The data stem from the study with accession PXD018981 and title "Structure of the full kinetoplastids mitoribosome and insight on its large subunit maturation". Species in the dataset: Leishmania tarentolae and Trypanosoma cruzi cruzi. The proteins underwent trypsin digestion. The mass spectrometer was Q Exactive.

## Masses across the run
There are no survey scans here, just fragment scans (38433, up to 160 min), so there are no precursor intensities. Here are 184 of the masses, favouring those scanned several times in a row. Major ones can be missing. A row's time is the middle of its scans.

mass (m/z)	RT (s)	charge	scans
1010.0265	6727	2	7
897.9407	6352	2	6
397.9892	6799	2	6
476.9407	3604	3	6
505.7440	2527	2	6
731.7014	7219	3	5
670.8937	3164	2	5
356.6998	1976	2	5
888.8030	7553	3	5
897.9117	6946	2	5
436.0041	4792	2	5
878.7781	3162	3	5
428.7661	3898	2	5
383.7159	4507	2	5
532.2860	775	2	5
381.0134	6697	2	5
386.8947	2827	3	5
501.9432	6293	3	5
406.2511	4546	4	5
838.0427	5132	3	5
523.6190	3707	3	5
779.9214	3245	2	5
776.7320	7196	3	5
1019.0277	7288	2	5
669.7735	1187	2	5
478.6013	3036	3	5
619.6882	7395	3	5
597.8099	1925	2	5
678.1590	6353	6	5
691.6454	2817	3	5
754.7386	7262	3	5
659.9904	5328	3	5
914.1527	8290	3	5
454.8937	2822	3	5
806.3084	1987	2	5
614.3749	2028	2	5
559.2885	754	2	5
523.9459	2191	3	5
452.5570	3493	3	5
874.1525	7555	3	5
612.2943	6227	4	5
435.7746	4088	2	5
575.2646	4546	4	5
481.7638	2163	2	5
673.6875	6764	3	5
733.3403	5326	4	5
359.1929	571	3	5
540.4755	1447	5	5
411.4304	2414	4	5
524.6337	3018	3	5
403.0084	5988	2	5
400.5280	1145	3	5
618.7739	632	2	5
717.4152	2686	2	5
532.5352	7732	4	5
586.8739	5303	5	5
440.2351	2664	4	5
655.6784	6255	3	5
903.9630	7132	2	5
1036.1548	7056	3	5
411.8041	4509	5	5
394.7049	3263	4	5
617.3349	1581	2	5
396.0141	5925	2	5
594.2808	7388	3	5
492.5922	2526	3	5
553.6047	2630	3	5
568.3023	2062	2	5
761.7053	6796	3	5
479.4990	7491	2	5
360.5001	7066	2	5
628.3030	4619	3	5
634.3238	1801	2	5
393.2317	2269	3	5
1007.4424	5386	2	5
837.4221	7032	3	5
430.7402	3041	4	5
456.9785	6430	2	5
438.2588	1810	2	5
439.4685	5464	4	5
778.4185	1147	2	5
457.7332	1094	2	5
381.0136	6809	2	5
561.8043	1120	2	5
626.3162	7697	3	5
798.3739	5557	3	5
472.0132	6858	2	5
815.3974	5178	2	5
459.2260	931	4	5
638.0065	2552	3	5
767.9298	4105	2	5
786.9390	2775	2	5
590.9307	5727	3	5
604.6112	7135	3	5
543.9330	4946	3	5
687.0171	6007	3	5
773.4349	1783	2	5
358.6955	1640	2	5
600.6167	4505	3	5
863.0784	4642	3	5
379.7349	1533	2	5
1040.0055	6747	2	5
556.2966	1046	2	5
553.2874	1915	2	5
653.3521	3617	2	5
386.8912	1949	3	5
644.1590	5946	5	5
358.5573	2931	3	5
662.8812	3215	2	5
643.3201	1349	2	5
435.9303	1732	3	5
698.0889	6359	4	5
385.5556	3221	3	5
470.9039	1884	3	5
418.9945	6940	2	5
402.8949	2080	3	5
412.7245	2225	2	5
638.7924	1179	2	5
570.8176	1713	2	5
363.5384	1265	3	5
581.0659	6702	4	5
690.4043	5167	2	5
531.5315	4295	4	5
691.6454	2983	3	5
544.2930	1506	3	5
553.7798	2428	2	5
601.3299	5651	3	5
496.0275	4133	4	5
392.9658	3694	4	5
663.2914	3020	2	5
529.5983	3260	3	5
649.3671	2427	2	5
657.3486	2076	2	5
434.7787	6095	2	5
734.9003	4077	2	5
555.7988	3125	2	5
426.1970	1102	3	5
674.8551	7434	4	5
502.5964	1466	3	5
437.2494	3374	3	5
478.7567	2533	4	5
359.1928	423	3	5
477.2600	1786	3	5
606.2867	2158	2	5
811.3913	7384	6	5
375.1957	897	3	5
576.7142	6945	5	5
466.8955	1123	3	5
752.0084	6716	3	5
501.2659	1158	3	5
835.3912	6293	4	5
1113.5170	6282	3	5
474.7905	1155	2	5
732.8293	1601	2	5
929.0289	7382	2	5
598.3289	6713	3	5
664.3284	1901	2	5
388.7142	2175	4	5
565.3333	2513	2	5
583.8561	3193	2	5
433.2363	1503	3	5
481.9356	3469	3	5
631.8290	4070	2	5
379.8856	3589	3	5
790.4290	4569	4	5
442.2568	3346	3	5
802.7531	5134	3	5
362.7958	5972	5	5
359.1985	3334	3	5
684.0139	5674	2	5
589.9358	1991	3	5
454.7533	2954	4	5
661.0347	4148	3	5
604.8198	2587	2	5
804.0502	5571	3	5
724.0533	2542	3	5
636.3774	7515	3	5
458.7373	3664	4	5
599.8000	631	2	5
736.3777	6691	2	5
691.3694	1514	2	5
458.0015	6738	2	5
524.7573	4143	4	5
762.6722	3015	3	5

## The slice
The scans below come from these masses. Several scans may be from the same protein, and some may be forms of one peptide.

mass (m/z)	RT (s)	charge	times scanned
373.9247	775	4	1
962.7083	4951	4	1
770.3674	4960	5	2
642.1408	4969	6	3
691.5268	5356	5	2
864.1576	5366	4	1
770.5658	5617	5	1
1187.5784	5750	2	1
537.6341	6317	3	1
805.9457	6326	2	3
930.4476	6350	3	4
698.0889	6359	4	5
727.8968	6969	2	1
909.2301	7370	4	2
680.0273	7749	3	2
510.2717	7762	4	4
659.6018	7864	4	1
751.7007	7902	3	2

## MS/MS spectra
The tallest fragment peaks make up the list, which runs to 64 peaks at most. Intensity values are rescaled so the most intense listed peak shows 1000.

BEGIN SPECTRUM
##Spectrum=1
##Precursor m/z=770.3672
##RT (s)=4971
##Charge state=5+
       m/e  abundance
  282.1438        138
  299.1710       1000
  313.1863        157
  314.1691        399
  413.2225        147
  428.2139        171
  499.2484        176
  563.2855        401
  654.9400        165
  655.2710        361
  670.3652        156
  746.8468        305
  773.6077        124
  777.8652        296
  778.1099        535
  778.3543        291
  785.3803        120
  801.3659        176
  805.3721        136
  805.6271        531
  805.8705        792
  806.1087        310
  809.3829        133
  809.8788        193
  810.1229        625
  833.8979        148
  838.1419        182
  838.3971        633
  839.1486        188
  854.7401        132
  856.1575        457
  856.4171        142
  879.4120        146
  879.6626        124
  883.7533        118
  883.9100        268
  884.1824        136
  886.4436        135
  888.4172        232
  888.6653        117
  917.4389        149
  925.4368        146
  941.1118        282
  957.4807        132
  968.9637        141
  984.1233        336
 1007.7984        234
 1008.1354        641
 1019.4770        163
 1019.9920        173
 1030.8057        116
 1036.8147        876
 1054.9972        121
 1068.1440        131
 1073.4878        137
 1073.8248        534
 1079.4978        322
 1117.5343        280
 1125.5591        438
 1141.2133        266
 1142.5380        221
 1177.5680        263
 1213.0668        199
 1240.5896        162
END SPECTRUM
Identified fragments:
b3 299.17
y31³⁺ 1036.81
y30³⁺ M+1 1008.14
y10 1125.56
y10²⁺ 563.29
int AIE 314.17
y29³⁺ 984.12
y32³⁺ 1079.50
y13²⁺ 746.85
y28³⁺ 941.11
y23²⁺ 1177.57
y30³⁺ 1007.80
y16-NH3²⁺ 888.42
y24²⁺ 1213.07
b5 499.25
b4 428.21
y19²⁺ 1019.48
y11 1240.59
int ALQ 313.19
y5 670.37
y27³⁺ 917.44
y3 413.22
y17²⁺ 925.44
y18²⁺ 968.96
b3-NH3 282.14
y7 886.44
y25³⁺ 854.74
y8 957.48
y20²⁺ 1055.00
y6 785.38
y26³⁺ 883.75
Interpretation: NAIEALQSAEATSHAASSATSGTAKHDDPAATDEKHTR - secure
Protein: Mitochondrial SSU ribosomal protein (ECC02_002768, A0A7J6YC73, Trypanosoma cruzi)

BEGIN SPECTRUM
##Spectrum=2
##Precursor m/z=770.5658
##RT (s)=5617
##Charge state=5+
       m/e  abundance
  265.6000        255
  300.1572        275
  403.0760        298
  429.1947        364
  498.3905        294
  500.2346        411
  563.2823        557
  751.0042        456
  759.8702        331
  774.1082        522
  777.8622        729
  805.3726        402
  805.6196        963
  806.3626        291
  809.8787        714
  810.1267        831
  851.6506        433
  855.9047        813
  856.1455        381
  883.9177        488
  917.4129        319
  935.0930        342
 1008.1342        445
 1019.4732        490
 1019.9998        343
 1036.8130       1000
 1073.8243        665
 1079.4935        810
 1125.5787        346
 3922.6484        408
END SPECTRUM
Relative to scan 1, this peptide measures about 0.99 Da heavier. The peaks in common include scan 1's y10, y10²⁺, y19²⁺ and y31³⁺. Moved by the same mass: scan 1's b3 to 300.16, b5 to 500.23.
Identified fragments:
y31³⁺ 1036.81
b23²⁺ 1079.49
y10²⁺ 563.28
y19²⁺ 1019.47
b5 500.23
b4 429.19
y10 1125.58
y27³⁺ 917.41
b3 300.16
Interpretation: N[Deamidated]AIEALQSAEATSHAASSATSGTAKHDDPAATDEKHTR - uncertain
Protein: Mitochondrial SSU ribosomal protein (ECC02_002768, A0A7J6YC73, Trypanosoma cruzi), if the peptide is right

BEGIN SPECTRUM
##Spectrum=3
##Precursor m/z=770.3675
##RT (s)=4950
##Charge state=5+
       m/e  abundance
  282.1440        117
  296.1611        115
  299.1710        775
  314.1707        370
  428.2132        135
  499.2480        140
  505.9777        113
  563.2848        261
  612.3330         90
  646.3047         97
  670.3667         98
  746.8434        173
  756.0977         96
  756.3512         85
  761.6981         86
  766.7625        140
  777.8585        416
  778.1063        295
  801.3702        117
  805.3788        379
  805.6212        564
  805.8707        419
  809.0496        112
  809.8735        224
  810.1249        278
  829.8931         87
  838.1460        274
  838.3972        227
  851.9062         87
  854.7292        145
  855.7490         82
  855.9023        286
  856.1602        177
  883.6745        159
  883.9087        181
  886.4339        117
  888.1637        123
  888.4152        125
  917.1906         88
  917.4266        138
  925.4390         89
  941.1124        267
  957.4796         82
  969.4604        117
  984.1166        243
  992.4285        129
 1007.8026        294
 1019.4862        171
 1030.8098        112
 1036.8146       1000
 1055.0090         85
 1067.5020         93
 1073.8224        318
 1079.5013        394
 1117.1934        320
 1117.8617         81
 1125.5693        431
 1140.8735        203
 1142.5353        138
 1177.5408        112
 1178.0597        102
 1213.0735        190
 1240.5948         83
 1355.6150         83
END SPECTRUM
The same precursor as scan 1 and at about the same time. The peaks in common include that scan's y24²⁺, y25³⁺, y27³⁺, y28³⁺, y29³⁺, y30³⁺, y31³⁺ and y32³⁺.
Identified fragments:
y31³⁺ 1036.81
b3 299.17
y10 1125.57
y32³⁺ 1079.50
int AIE 314.17
y33³⁺ 1117.19
y30³⁺ 1007.80
y28³⁺ 941.11
y10²⁺ 563.28
y29³⁺ 984.12
y34³⁺ 1140.87
y24²⁺ 1213.07
y13²⁺ 746.84
y19²⁺ 1019.49
y25³⁺ 854.73
b5 499.25
prec-H2O⁵⁺ 766.76
y27³⁺ 917.43
b4 428.21
y16-NH3²⁺ 888.42
b3-NH3 282.14
y7 886.43
int AIE-H2O 296.16
y24³⁺ 809.05
y23²⁺ 1177.54
y5 670.37
y18³⁺ 646.30
b6 612.33
y17²⁺ 925.44
y22³⁺ 761.70
y20²⁺ 1055.01
y12 1355.62
y11 1240.59
y8 957.48
Interpretation: NAIEALQSAEATSHAASSATSGTAKHDDPAATDEKHTR - secure
Protein: Mitochondrial SSU ribosomal protein (ECC02_002768, A0A7J6YC73, Trypanosoma cruzi)

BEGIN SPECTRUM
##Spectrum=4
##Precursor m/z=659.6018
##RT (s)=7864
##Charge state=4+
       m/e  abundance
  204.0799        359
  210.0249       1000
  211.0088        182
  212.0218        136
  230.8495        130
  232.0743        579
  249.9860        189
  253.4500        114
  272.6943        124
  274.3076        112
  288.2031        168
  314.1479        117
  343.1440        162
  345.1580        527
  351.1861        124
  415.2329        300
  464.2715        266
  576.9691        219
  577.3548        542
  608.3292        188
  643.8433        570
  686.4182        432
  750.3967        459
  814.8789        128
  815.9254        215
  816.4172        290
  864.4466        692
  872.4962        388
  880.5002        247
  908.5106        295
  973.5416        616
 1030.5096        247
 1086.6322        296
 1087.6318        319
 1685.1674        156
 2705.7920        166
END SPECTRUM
Identified fragments:
y16²⁺ 864.45
y12²⁺ 643.84
b5 577.35
int MNV 345.16
y14²⁺ 750.40
y7²⁺ 415.23
b8 908.51
b4 464.27
y15²⁺ 815.93
y11²⁺ 608.33
y2 288.20
int PMN 343.14
b3 351.19
Interpretation: RGHLLPSFPMNVASAIDGRAQELR - probable
Protein: Mitochondrial SSU ribosomal protein (ECC02_002768, A0A7J6YC73, Trypanosoma cruzi)

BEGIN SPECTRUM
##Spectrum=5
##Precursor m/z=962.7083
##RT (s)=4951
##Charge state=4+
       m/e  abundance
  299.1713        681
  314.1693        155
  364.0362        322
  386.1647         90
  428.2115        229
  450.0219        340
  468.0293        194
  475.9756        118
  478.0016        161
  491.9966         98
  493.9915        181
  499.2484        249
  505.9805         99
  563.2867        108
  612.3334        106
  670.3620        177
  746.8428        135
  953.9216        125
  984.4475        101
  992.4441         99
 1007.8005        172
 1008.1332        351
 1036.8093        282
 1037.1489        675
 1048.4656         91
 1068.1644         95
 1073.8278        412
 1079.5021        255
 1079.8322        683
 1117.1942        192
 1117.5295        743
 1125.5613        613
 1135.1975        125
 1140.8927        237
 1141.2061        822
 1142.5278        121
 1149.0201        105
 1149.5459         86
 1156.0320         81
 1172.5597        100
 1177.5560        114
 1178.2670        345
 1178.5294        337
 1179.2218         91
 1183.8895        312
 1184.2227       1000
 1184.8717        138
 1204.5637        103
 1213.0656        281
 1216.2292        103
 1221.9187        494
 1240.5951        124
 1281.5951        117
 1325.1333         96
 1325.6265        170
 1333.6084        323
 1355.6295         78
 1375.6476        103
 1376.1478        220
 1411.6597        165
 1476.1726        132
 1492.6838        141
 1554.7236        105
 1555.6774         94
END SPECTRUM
Same neutral mass as scan 3, in a different charge state and at about the same time. The peaks in common include that scan's y13²⁺, y23²⁺, y24²⁺, y30³⁺, y31³⁺, y32³⁺, y33³⁺ and y34³⁺.
Identified fragments:
y35³⁺ M+1 1184.22
y32³⁺ M+1 1079.83
b3 299.17
y31³⁺ M+1 1037.15
y10 1125.56
y30³⁺ M+1 1008.13
y35³⁺ 1183.89
y31³⁺ 1036.81
y24²⁺ 1213.07
y32³⁺ 1079.50
b5 499.25
y34³⁺ 1140.89
b4 428.21
y27²⁺ M+1 1376.15
y33³⁺ 1117.19
y5 670.36
y30³⁺ 1007.80
y26²⁺ M+1 1325.63
int AIE 314.17
y13 1492.68
y13²⁺ 746.84
y11 1240.60
y25²⁺ 1281.60
y23²⁺ 1177.56
y10²⁺ 563.29
b6 612.33
y31²⁺ 1554.72
y27²⁺ 1375.65
y24-NH3²⁺ 1204.56
y26²⁺ 1325.13
y12 1355.63
Interpretation: NAIEALQSAEATSHAASSATSGTAKHDDPAATDEKHTR - probable
Protein: Mitochondrial SSU ribosomal protein (ECC02_002768, A0A7J6YC73, Trypanosoma cruzi)

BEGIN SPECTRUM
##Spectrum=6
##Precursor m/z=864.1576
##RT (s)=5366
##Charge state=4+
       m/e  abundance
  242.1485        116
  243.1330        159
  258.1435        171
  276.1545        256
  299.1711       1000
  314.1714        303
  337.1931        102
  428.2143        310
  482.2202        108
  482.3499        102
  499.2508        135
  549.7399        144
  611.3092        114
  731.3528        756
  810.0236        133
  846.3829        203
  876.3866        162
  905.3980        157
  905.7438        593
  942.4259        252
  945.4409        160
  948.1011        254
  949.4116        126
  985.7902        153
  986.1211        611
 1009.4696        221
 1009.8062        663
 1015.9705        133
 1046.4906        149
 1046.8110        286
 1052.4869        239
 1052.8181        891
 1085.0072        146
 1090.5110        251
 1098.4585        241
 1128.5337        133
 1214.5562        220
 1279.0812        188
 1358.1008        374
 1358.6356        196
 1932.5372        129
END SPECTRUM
Relative to scan 1, the neutral mass is about 394.20 Da lighter. The peaks in common include that scan's b3, b4 and b5. Shifted by that mass, divided by the ion's charge: scan 1's y10 to 731.35 (y7 here), y11 to 846.38 (y8 here), y13²⁺ to 549.74 (y10²⁺ here), y24²⁺ to 1015.97 (y21²⁺ here), y30³⁺ to 876.39 (y27³⁺ here).
Identified fragments:
b3 299.17
y7 731.35
y31³⁺ M+1 1009.81
b4 428.21
int AIE 314.17
y2 276.15
y29³⁺ 948.10
y10 1098.46
y32³⁺ 1052.49
y31³⁺ 1009.47
y8 846.38
y2-H2O 258.14
y27³⁺ 876.39
int IE 243.13
y28³⁺ 905.40
y30³⁺ 985.79
y10²⁺ 549.74
b5 499.25
y21²⁺ 1015.97
int LQ 242.15
b5-NH3 482.22
Interpretation: NAIEALQSAEATSHAASSATSGTAKHDDPAATDEK - probable
Protein: Mitochondrial SSU ribosomal protein (ECC02_002768, A0A7J6YC73, Trypanosoma cruzi)

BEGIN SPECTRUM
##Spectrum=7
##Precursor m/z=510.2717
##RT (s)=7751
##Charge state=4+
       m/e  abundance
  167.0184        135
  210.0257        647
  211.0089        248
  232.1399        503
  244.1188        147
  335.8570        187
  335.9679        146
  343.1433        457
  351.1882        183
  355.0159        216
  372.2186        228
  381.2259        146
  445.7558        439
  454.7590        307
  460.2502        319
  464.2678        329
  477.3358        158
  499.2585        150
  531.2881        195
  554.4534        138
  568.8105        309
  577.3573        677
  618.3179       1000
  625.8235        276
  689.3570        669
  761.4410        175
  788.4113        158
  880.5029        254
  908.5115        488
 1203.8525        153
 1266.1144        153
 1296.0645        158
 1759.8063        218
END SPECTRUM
Relative to scan 4, the neutral mass is about 597.32 Da lighter. Recurring here: scan 4's b3, b4, b5 and b8.
Identified fragments:
y6 618.32
b5 577.36
y7 689.36
y2 232.14
b8 908.51
int PMN 343.14
b8-H2O²⁺ 445.76
b4 464.27
y4 460.25
b10²⁺ 568.81
b8²⁺ 454.76
b11²⁺ 625.82
b7-H2O²⁺ 372.22
y5 531.29
b9³⁺ 335.86
b3 351.19
b7 761.44
b7²⁺ 381.23
Interpretation: RGHLLPSFPMNVASAIDGR - secure
Protein: Mitochondrial SSU ribosomal protein (ECC02_002768, A0A7J6YC73, Trypanosoma cruzi)

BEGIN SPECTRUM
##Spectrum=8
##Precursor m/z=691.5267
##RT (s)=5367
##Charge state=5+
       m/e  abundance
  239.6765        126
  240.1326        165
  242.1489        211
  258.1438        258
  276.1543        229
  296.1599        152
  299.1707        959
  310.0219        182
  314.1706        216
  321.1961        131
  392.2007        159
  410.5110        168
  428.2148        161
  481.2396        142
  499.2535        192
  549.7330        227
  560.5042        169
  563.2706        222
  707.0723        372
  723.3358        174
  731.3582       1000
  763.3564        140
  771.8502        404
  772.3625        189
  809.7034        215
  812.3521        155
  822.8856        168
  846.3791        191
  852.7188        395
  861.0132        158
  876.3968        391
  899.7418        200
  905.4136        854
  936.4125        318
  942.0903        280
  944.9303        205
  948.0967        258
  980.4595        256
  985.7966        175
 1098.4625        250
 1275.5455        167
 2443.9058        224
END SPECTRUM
Same neutral mass as scan 6, at another charge and at about the same time. The peaks in common include scan 6's y7, y8, y10, y10²⁺, y27³⁺, y28³⁺, y29³⁺ and y30³⁺.
Identified fragments:
y7 731.36
b3 299.17
y28³⁺ 905.41
y15²⁺ 771.85
y26³⁺ 852.72
y27³⁺ 876.40
y19-NH3²⁺ 936.41
y2-H2O 258.14
y29³⁺ 948.10
y20²⁺ 980.46
y10 1098.46
y2 276.15
y10²⁺ 549.73
y5 563.27
int AIE 314.17
y25³⁺ 809.70
int LQ 242.15
y19²⁺ 944.93
b5 499.25
y8 846.38
y30³⁺ 985.80
y22³⁺ 723.34
int PAA 240.13
b4 428.21
int AIE-H2O 296.16
b5-H2O 481.24
y15-NH3²⁺ 763.36
Interpretation: NAIEALQSAEATSHAASSATSGTAKHDDPAATDEK - secure
Protein: Mitochondrial SSU ribosomal protein (ECC02_002768, A0A7J6YC73, Trypanosoma cruzi)

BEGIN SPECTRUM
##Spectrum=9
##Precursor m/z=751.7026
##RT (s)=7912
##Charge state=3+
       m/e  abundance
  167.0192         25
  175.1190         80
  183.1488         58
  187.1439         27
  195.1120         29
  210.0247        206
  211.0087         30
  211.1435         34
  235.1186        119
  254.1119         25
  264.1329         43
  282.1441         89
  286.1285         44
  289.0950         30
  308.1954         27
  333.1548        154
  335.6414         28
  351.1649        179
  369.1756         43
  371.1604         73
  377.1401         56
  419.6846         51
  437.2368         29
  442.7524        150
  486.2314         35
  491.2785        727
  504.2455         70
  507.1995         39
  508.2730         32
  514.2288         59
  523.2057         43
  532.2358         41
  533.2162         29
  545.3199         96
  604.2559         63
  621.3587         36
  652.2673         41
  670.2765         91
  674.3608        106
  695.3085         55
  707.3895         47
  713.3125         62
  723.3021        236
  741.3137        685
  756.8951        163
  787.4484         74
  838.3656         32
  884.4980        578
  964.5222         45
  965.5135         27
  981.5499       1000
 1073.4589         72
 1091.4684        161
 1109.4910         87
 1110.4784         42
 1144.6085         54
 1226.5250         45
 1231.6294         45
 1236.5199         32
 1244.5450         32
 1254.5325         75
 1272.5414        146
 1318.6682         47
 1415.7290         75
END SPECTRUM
Identified fragments:
y8 981.55
y8²⁺ 491.28
b6 741.31
y7 884.50
b6-H2O 723.30
y13²⁺ 756.90
b10-H2O 1091.47
y7²⁺ 442.75
b11 1272.54
b2 235.12
y5 674.36
y4 545.32
b5 670.28
int PPS 282.14
b10 1109.49
y1 175.12
y12 1415.73
b11-H2O 1254.53
y6 787.45
b6²⁺ 371.16
int PC[Carbamidomethyl]QFA 604.26
a6 713.31
int PI-CO 183.15
b3-H2O 377.14
y9 1144.61
b7²⁺ 419.68
y11 1318.67
y8-NH3 964.52
int PPSS 369.18
int PPS-H2O 264.13
b4 523.21
int PPSSY 532.24
b5-H2O 652.27
int C[Carbamidomethyl]QFA 507.20
int PPIEAL 621.36
int PI 211.14
a11 1244.55
int PPIEA 508.27
b7 838.37
int C[Carbamidomethyl]Q 289.10
int PC[Carbamidomethyl]QF 533.22
int PPIE 437.24
int PP 195.11
b5²⁺ 335.64
int PPI 308.20
Interpretation: HPC[Carbamidomethyl]QFAPPSSYPPIEALWR - secure
Protein: Mitochondrial SSU ribosomal protein (ECC02_002768, A0A7J6YC73, Trypanosoma cruzi)

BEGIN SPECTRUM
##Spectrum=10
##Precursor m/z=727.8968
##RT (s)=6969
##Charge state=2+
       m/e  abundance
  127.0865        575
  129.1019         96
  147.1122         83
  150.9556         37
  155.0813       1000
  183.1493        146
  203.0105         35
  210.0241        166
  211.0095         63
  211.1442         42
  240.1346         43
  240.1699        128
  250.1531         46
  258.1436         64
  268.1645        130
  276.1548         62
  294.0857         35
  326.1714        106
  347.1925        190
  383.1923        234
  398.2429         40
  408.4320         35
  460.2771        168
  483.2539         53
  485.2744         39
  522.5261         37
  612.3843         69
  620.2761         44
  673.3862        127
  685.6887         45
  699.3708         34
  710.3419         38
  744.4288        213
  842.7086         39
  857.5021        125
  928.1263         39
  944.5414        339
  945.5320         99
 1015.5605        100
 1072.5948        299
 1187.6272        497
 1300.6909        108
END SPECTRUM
Identified fragments:
b2 155.08
a2 127.09
y12 1187.63
y9 944.54
y11 1072.59
b4 383.19
y7 744.43
y3 347.19
y4 460.28
int PI-CO 183.15
b3 268.16
a3 240.17
y6 673.39
y8 857.50
y13 1300.69
int PID 326.17
y1-H2O 129.10
y1 147.11
y2-H2O 258.14
y2 276.15
b3-H2O 250.15
int PI 211.14
Interpretation: GPIDGASLANVIAEK - secure
Protein: Mitochondrial SSU ribosomal protein (ECC02_002768, A0A7J6YC73, Trypanosoma cruzi)

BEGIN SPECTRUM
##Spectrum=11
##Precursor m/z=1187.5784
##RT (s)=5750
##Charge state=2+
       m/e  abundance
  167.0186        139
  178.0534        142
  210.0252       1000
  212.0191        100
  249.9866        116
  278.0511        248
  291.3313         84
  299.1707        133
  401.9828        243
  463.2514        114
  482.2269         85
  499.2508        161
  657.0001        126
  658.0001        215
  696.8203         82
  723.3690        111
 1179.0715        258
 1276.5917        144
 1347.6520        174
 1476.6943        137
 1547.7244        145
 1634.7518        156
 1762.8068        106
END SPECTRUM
Identified fragments:
prec-NH3²⁺ 1179.07
y15 1347.65
b5 499.25
y18 1634.75
y17 1547.72
y14 1276.59
y16 1476.69
b3 299.17
y5 463.25
b7-NH3 723.37
y19 1762.81
b5-NH3 482.23
Interpretation: NAIEALQSAEATSHAASSATSGTAK - probable
Protein: Mitochondrial SSU ribosomal protein (ECC02_002768, A0A7J6YC73, Trypanosoma cruzi)

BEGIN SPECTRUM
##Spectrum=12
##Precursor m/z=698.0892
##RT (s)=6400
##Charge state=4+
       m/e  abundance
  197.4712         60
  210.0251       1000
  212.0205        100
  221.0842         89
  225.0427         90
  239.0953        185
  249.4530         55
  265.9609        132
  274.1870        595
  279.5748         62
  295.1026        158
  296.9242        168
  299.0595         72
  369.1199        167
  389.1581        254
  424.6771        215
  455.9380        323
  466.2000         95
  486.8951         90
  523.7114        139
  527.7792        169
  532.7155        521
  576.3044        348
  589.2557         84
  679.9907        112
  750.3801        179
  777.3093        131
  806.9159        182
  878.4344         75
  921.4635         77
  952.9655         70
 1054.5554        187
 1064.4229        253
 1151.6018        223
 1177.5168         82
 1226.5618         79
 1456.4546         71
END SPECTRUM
Identified fragments:
y2 274.19
b9²⁺ 532.72
y10²⁺ 576.30
b6²⁺ 389.16
b9 1064.42
y10 1151.60
b7²⁺ 424.68
y9 1054.56
y14²⁺ 806.92
y13²⁺ 750.38
y9²⁺ 527.78
b9-H2O²⁺ 523.71
b6 777.31
b8-H2O²⁺ 466.20
b10²⁺ 589.26
b10 1177.52
Interpretation: C[Carbamidomethyl]HREPN[Ammonia-loss]ATDLLFSNPPPKDEVDVR - outside chance
Protein: Mitochondrial SSU ribosomal protein (ECC02_002768, A0A7J6YC73, Trypanosoma cruzi), if the peptide is right

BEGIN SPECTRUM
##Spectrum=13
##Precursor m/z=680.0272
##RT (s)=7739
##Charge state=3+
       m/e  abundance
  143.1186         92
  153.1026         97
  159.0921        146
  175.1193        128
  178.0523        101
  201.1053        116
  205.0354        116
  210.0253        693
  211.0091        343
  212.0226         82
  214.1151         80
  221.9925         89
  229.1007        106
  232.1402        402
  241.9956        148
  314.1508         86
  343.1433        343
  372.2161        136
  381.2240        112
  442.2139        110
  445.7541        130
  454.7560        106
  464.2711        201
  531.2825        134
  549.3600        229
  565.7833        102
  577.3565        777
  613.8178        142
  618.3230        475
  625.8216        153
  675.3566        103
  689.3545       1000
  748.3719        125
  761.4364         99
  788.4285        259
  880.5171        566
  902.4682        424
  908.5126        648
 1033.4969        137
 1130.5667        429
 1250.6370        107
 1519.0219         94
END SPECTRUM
Same neutral mass as scan 7, at another charge and at about the same time. Shared peaks include that scan's b7²⁺, b8, b8²⁺, b11²⁺, y2, y5, y6 and y7.
Identified fragments:
y7 689.35
b5 577.36
b8 908.51
a8 880.52
y6 618.32
y11 1130.57
y9 902.47
y2 232.14
int PMN 343.14
y8 788.43
a5 549.36
b4 464.27
b11²⁺ 625.82
y10 1033.50
b7-H2O²⁺ 372.22
y5 531.28
b8-H2O²⁺ 445.75
y1 175.12
int PM-CO 201.11
b7²⁺ 381.22
int PMNV 442.21
b11 1250.64
int PM 229.10
b8²⁺ 454.76
b12²⁺ 675.36
y11²⁺ 565.78
b7 761.44
Interpretation: RGHLLPSFPMNVASAIDGR - secure
Protein: Mitochondrial SSU ribosomal protein (ECC02_002768, A0A7J6YC73, Trypanosoma cruzi)

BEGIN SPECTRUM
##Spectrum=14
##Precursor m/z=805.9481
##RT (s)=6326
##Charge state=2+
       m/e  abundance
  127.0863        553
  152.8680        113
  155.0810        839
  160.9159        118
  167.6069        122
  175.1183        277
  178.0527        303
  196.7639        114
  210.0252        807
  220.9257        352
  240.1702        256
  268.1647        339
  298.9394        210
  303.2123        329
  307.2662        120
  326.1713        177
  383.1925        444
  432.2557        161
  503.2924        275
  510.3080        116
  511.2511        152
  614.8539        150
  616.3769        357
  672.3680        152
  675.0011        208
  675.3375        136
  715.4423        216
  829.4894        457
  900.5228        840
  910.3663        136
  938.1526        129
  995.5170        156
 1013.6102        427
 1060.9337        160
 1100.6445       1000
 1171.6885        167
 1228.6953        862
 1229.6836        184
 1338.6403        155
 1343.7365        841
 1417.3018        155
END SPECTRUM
Compared with scan 10, this peptide measures about 156.10 Da heavier. The peaks in common include scan 10's b2, b3 and b4. Moved by the same mass: that scan's y1 to 303.21 (y2 here), y2 to 432.26 (y3 here), y3 to 503.29 (y4 here), y4 to 616.38 (y5 here), y6 to 829.49 (y7 here).
Identified fragments:
y10 1100.64
y12 1228.70
y13 1343.74
y8 900.52
b2 155.08
a2 127.09
y7 829.49
b4 383.19
y9 1013.61
y5 616.38
b3 268.16
y2 303.21
y1 175.12
y4 503.29
a3 240.17
y6 715.44
int PID 326.17
y11 1171.69
y3 432.26
b11 995.52
b6 511.25
y13²⁺ 672.37
y12²⁺ 614.85
Interpretation: GPIDGASLANVIAEKR - secure
Protein: Mitochondrial SSU ribosomal protein (ECC02_002768, A0A7J6YC73, Trypanosoma cruzi)

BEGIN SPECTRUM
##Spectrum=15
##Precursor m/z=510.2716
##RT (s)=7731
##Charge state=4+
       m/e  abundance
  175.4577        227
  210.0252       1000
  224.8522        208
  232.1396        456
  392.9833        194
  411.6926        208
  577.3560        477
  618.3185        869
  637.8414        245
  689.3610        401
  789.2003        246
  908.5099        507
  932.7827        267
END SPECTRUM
The same precursor as scan 7 and at about the same time. Recurring here: scan 7's b5, b8, y2, y6 and y7.
Identified fragments:
y6 618.32
b8 908.51
b5 577.36
y2 232.14
y7 689.36
Interpretation: RGHLLPSFPMNVASAIDGR - probable
Protein: Mitochondrial SSU ribosomal protein (ECC02_002768, A0A7J6YC73, Trypanosoma cruzi)

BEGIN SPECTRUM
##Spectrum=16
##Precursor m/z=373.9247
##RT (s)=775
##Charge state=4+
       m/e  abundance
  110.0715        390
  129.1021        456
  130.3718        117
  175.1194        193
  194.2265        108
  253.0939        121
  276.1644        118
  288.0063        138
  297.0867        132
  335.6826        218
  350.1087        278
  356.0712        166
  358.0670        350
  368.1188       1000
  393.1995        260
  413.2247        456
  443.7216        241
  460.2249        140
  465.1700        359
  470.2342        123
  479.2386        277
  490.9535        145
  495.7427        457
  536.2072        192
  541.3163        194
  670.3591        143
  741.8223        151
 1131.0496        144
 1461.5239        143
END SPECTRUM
Identified fragments:
b3 368.12
y3 413.22
imm H 110.07
b4 465.17
b3-H2O 350.11
y8²⁺ 479.24
y6²⁺ 393.20
y7²⁺ 443.72
y5²⁺ 335.68
y4 541.32
y1 175.12
b5 536.21
y5 670.36
y8-H2O²⁺ 470.23
b2 253.09
y2 276.16
Interpretation: HDDPAATDEKHTR - secure
Protein: Mitochondrial SSU ribosomal protein (ECC02_002768, A0A7J6YC73, Trypanosoma cruzi)

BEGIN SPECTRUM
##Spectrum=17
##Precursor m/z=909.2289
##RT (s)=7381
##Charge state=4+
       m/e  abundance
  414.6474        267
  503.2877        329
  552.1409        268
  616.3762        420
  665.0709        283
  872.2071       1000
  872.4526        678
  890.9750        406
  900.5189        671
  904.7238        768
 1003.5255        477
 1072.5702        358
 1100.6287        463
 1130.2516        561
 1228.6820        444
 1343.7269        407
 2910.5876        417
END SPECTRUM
Identified fragments:
y8 900.52
y10 1100.63
y12 1228.68
y5 616.38
y13 1343.73
y30³⁺ 1072.57
y4 503.29
Interpretation: FPTAHAFLTRPYSTESSKGPIDGASLANVIAEKR isolated at M+2 - uncertain
Protein: Mitochondrial SSU ribosomal protein (ECC02_002768, A0A7J6YC73, Trypanosoma cruzi), if the peptide is right

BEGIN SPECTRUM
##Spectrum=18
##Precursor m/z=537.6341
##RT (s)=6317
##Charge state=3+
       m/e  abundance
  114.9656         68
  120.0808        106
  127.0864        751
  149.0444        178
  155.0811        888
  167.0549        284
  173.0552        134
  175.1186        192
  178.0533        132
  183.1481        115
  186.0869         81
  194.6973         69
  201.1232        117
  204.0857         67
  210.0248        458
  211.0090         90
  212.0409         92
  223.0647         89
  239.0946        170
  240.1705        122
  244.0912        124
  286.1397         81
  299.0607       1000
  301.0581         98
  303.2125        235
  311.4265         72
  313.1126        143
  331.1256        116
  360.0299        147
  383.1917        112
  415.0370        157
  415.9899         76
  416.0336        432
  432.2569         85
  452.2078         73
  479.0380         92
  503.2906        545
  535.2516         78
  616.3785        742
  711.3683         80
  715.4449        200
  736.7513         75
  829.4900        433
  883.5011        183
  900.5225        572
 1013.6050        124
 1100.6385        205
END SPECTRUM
Same neutral mass as scan 14, in a different charge state and at about the same time. Shared peaks include scan 14's y3, y4, y5, y6, y7, y8, y9 and y10.
Identified fragments:
b2 155.08
a2 127.09
y5 616.38
y8 900.52
y4 503.29
y7 829.49
y2 303.21
y10 1100.64
y6 715.44
y1 175.12
y8-NH3 883.50
int DG 173.06
y9 1013.61
int DGA 244.09
a3 240.17
int SL 201.12
int DGAS 331.13
b4 383.19
y3 432.26
int IDG 286.14
int AN 186.09
b8 711.37
Interpretation: GPIDGASLANVIAEKR - secure
Protein: Mitochondrial SSU ribosomal protein (ECC02_002768, A0A7J6YC73, Trypanosoma cruzi)

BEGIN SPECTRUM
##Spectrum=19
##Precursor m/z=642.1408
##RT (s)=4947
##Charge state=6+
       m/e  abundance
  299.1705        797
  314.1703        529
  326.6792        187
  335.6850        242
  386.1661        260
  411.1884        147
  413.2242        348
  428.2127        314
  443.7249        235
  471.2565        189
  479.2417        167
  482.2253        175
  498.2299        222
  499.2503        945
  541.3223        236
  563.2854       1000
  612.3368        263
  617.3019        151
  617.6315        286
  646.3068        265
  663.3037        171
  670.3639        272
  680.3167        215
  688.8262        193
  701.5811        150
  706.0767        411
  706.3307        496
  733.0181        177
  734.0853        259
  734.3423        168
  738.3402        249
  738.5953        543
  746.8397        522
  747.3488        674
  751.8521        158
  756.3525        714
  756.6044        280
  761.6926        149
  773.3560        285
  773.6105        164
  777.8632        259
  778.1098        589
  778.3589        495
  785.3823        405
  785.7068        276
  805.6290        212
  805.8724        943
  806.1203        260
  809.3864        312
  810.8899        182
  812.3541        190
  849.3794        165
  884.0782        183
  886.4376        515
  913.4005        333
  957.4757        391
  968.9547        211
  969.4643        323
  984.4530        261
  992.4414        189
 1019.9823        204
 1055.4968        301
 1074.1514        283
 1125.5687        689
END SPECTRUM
The same neutral mass as scan 3, at another charge and at about the same time. The peaks in common include that scan's y5, y7, y8, y10, y10²⁺, y13²⁺, y18³⁺ and y22³⁺.
Identified fragments:
y10²⁺ 563.29
b5 499.25
b3 299.17
y10 1125.57
int AIE 314.17
y13²⁺ 746.84
y7 886.44
y6 785.38
y8 957.48
y3 413.22
y18²⁺ M+1 969.46
b4 428.21
y17³⁺ M+1 617.63
y5 670.36
y18³⁺ 646.31
b6 612.34
y13-NH3²⁺ 738.34
y5²⁺ 335.69
y4 541.32
y7²⁺ 443.72
y13³⁺ 498.23
y18²⁺ 968.95
b22-NH3²⁺ 1019.98
a5 471.26
y5-H2O²⁺ 326.68
y14²⁺ 810.89
b5-NH3 482.23
y8²⁺ 479.24
y17³⁺ 617.30
y22³⁺ 761.69
b4-NH3 411.19
Interpretation: NAIEALQSAEATSHAASSATSGTAKHDDPAATDEKHTR - probable
Protein: Mitochondrial SSU ribosomal protein (ECC02_002768, A0A7J6YC73, Trypanosoma cruzi)

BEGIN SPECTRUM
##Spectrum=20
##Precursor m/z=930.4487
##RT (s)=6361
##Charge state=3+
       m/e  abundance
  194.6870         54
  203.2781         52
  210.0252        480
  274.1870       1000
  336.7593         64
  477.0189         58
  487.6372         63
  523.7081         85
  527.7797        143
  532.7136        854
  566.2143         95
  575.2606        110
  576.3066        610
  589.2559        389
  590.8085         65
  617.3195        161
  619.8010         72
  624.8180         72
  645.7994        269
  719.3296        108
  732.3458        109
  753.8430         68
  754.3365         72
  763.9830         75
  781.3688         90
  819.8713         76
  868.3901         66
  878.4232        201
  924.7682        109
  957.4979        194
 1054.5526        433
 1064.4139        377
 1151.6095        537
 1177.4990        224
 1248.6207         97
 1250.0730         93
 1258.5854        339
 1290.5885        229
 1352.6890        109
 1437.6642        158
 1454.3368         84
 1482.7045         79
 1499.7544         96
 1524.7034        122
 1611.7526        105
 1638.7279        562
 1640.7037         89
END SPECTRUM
Identified fragments:
y2 274.19
b9²⁺ 532.71
y10²⁺ 576.31
b14 1638.73
y10 1151.61
y9 1054.55
b10²⁺ 589.26
b9 1064.41
b22²⁺ 1258.59
b11²⁺ 645.80
b11 1290.59
b10 1177.50
y8 957.50
y5 617.32
b12 1437.66
y9²⁺ 527.78
b13 1524.70
y12 1352.69
y6 732.35
prec-NH3³⁺ 924.77
b12²⁺ 719.33
y11-NH3 1248.62
y13 1499.75
b4 566.21
b22-NH3²⁺ 1250.07
b9-H2O²⁺ 523.71
y13-NH3 1482.70
b14²⁺ 819.87
y11-NH3²⁺ 624.82
b13-NH3²⁺ 754.34
b13-H2O²⁺ 753.84
b15²⁺ 868.39
Interpretation: C[Pyro-carbamidomethyl]HREPNATDLLFSNPPPKDEVDVR - favoured
Protein: Mitochondrial SSU ribosomal protein (ECC02_002768, A0A7J6YC73, Trypanosoma cruzi), if the peptide is right

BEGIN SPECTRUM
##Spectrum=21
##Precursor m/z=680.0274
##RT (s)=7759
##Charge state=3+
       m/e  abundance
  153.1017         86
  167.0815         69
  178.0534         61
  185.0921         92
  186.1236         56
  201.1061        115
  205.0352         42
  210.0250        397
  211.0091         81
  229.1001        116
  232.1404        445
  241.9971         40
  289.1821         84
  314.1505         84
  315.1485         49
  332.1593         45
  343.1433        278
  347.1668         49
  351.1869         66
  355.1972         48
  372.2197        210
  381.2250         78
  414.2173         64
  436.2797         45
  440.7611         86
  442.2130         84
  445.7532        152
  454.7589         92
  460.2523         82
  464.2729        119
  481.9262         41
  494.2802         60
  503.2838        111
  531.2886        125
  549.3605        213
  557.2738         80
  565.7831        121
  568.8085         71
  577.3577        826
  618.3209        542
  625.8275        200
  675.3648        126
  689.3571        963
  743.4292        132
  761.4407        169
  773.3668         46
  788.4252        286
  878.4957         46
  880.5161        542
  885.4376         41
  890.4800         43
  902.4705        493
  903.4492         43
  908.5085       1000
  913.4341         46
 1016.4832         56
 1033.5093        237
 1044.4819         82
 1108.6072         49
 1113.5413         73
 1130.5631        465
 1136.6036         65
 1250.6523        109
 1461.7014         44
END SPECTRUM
Same precursor as scan 13 and at about the same time. The peaks in common include that scan's y5, y6, y7, y8, y9, y10, y11 and y11²⁺.
Identified fragments:
b8 908.51
y7 689.36
b5 577.36
a8 880.52
y6 618.32
y9 902.47
y11 1130.56
y2 232.14
y8 788.43
int PMN 343.14
y10 1033.51
a5 549.36
b7-H2O²⁺ 372.22
b11²⁺ 625.83
b7 761.44
b8-H2O²⁺ 445.75
b7-H2O 743.43
b12²⁺ 675.36
y5 531.29
y11²⁺ 565.78
b4 464.27
int PM 229.10
int PM-CO 201.11
b9²⁺ 503.28
b11 1250.65
b8²⁺ 454.76
int PS 185.09
b5²⁺ 289.18
int PSF-H2O 314.15
int PMNV 442.21
y4 460.25
y11-NH3²⁺ 557.27
b7²⁺ 381.23
y11-NH3 1113.54
b10²⁺ 568.81
int PS-H2O 167.08
b3 351.19
b10 1136.60
b9-H2O²⁺ 494.28
y10-NH3 1016.48
y3 347.17
a10 1108.61
int PSF 332.16
a4 436.28
y9-NH3 885.44
Interpretation: RGHLLPSFPMNVASAIDGR - secure
Protein: Mitochondrial SSU ribosomal protein (ECC02_002768, A0A7J6YC73, Trypanosoma cruzi)

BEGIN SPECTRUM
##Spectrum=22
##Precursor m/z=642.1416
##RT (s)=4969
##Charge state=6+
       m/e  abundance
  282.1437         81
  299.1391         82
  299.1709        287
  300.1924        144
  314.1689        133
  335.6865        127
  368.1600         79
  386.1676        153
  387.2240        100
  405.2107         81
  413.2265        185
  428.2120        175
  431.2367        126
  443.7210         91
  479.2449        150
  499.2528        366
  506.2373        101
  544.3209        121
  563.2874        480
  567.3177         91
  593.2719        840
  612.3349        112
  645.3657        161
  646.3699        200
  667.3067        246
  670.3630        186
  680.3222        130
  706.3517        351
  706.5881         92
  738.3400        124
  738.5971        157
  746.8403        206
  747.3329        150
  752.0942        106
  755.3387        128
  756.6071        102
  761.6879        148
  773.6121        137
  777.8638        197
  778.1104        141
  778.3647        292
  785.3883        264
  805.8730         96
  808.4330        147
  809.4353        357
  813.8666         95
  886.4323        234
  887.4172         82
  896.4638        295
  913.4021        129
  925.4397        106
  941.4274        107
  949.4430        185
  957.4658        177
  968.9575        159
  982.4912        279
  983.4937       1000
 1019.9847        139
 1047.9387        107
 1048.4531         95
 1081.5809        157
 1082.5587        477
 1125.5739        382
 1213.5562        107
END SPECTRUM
The same neutral mass as scan 5, in a different charge state and at about the same time. Recurring here: scan 5's b3, b4, b5, b6, y5, y10, y10²⁺ and y13²⁺.
Identified fragments:
y10²⁺ 563.29
y10 1125.57
b5 499.25
b3 299.17
y6 785.39
y7 886.43
y13²⁺ 746.84
y5 670.36
y3 413.23
y8 957.47
b4 428.21
y18²⁺ 968.96
y8²⁺ 479.24
y22³⁺ 761.69
b22-NH3²⁺ 1019.98
int AIE 314.17
y5²⁺ 335.69
y13-NH3²⁺ 738.34
b6 612.33
y17²⁺ 925.44
y9-NH3²⁺ 506.24
y7²⁺ 443.72
b3-NH3 282.14
Interpretation: NAIEALQSAEATSHAASSATSGTAKHDDPAATDEKHTR - probable
Protein: Mitochondrial SSU ribosomal protein (ECC02_002768, A0A7J6YC73, Trypanosoma cruzi)

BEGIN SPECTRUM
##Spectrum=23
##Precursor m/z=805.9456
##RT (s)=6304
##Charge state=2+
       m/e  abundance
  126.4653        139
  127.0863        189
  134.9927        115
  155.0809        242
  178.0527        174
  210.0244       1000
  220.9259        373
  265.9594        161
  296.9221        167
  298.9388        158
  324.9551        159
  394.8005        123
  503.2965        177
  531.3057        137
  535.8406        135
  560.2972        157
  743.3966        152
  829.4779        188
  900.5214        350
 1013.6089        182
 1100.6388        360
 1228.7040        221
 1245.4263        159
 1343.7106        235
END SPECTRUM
The same neutral mass as scan 18, at another charge and at about the same time. Recurring here: that scan's b2, y4, y7, y8, y9 and y10.
Identified fragments:
y10 1100.64
y8 900.52
b2 155.08
y13 1343.71
y12 1228.70
a2 127.09
y7 829.48
y9 1013.61
y4 503.30
Interpretation: GPIDGASLANVIAEKR - secure
Protein: Mitochondrial SSU ribosomal protein (ECC02_002768, A0A7J6YC73, Trypanosoma cruzi)

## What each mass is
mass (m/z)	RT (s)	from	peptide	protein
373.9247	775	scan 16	HDDPAATDEKHTR	Mitochondrial SSU ribosomal protein (A0A7J6YC73)
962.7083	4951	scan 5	NAIEALQSAEATSHAASSATSGTAKHDDPAATDEKHTR	Mitochondrial SSU ribosomal protein (A0A7J6YC73)
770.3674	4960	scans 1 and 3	NAIEALQSAEATSHAASSATSGTAKHDDPAATDEKHTR	Mitochondrial SSU ribosomal protein (A0A7J6YC73)
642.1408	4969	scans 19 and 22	NAIEALQSAEATSHAASSATSGTAKHDDPAATDEKHTR	Mitochondrial SSU ribosomal protein (A0A7J6YC73)
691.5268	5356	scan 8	NAIEALQSAEATSHAASSATSGTAKHDDPAATDEK	Mitochondrial SSU ribosomal protein (A0A7J6YC73)
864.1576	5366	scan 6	NAIEALQSAEATSHAASSATSGTAKHDDPAATDEK	Mitochondrial SSU ribosomal protein (A0A7J6YC73)
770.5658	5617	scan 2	N[Deamidated]AIEALQSAEATSHAASSATSGTAKHDDPAATDEKHTR (uncertain)	Mitochondrial SSU ribosomal protein (A0A7J6YC73), if the peptide is right
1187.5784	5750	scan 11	NAIEALQSAEATSHAASSATSGTAK	Mitochondrial SSU ribosomal protein (A0A7J6YC73)
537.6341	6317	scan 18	GPIDGASLANVIAEKR	Mitochondrial SSU ribosomal protein (A0A7J6YC73)
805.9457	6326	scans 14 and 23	GPIDGASLANVIAEKR	Mitochondrial SSU ribosomal protein (A0A7J6YC73)
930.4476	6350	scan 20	C[Pyro-carbamidomethyl]HREPNATDLLFSNPPPKDEVDVR (uncertain)	Mitochondrial SSU ribosomal protein (A0A7J6YC73), if the peptide is right
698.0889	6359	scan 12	C[Carbamidomethyl]HREPN[Ammonia-loss]ATDLLFSNPPPKDEVDVR (only a guess)	Mitochondrial SSU ribosomal protein (A0A7J6YC73), if the peptide is right
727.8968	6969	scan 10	GPIDGASLANVIAEK	Mitochondrial SSU ribosomal protein (A0A7J6YC73)
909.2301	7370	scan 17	FPTAHAFLTRPYSTESSKGPIDGASLANVIAEKR isolated at M+2 (uncertain)	Mitochondrial SSU ribosomal protein (A0A7J6YC73), if the peptide is right
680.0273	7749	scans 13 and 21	RGHLLPSFPMNVASAIDGR	Mitochondrial SSU ribosomal protein (A0A7J6YC73)
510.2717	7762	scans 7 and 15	RGHLLPSFPMNVASAIDGR	Mitochondrial SSU ribosomal protein (A0A7J6YC73)
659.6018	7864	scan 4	RGHLLPSFPMNVASAIDGRAQELR	Mitochondrial SSU ribosomal protein (A0A7J6YC73)
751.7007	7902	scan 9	HPC[Carbamidomethyl]QFAPPSSYPPIEALWR	Mitochondrial SSU ribosomal protein (A0A7J6YC73)

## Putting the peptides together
- Scans 1, 3, 4, 5, 6, 7, 8, 9, 10, 11, 13, 14, 15, 16, 18, 19, 21, 22 and 23: 9 peptides of Mitochondrial SSU ribosomal protein (ECC02_002768, A0A7J6YC73, Trypanosoma cruzi). These scans cover residues 308-345, 360-378 and 424-462 of its 714 residues. Scans 2, 12, 17 and 20 may belong here too.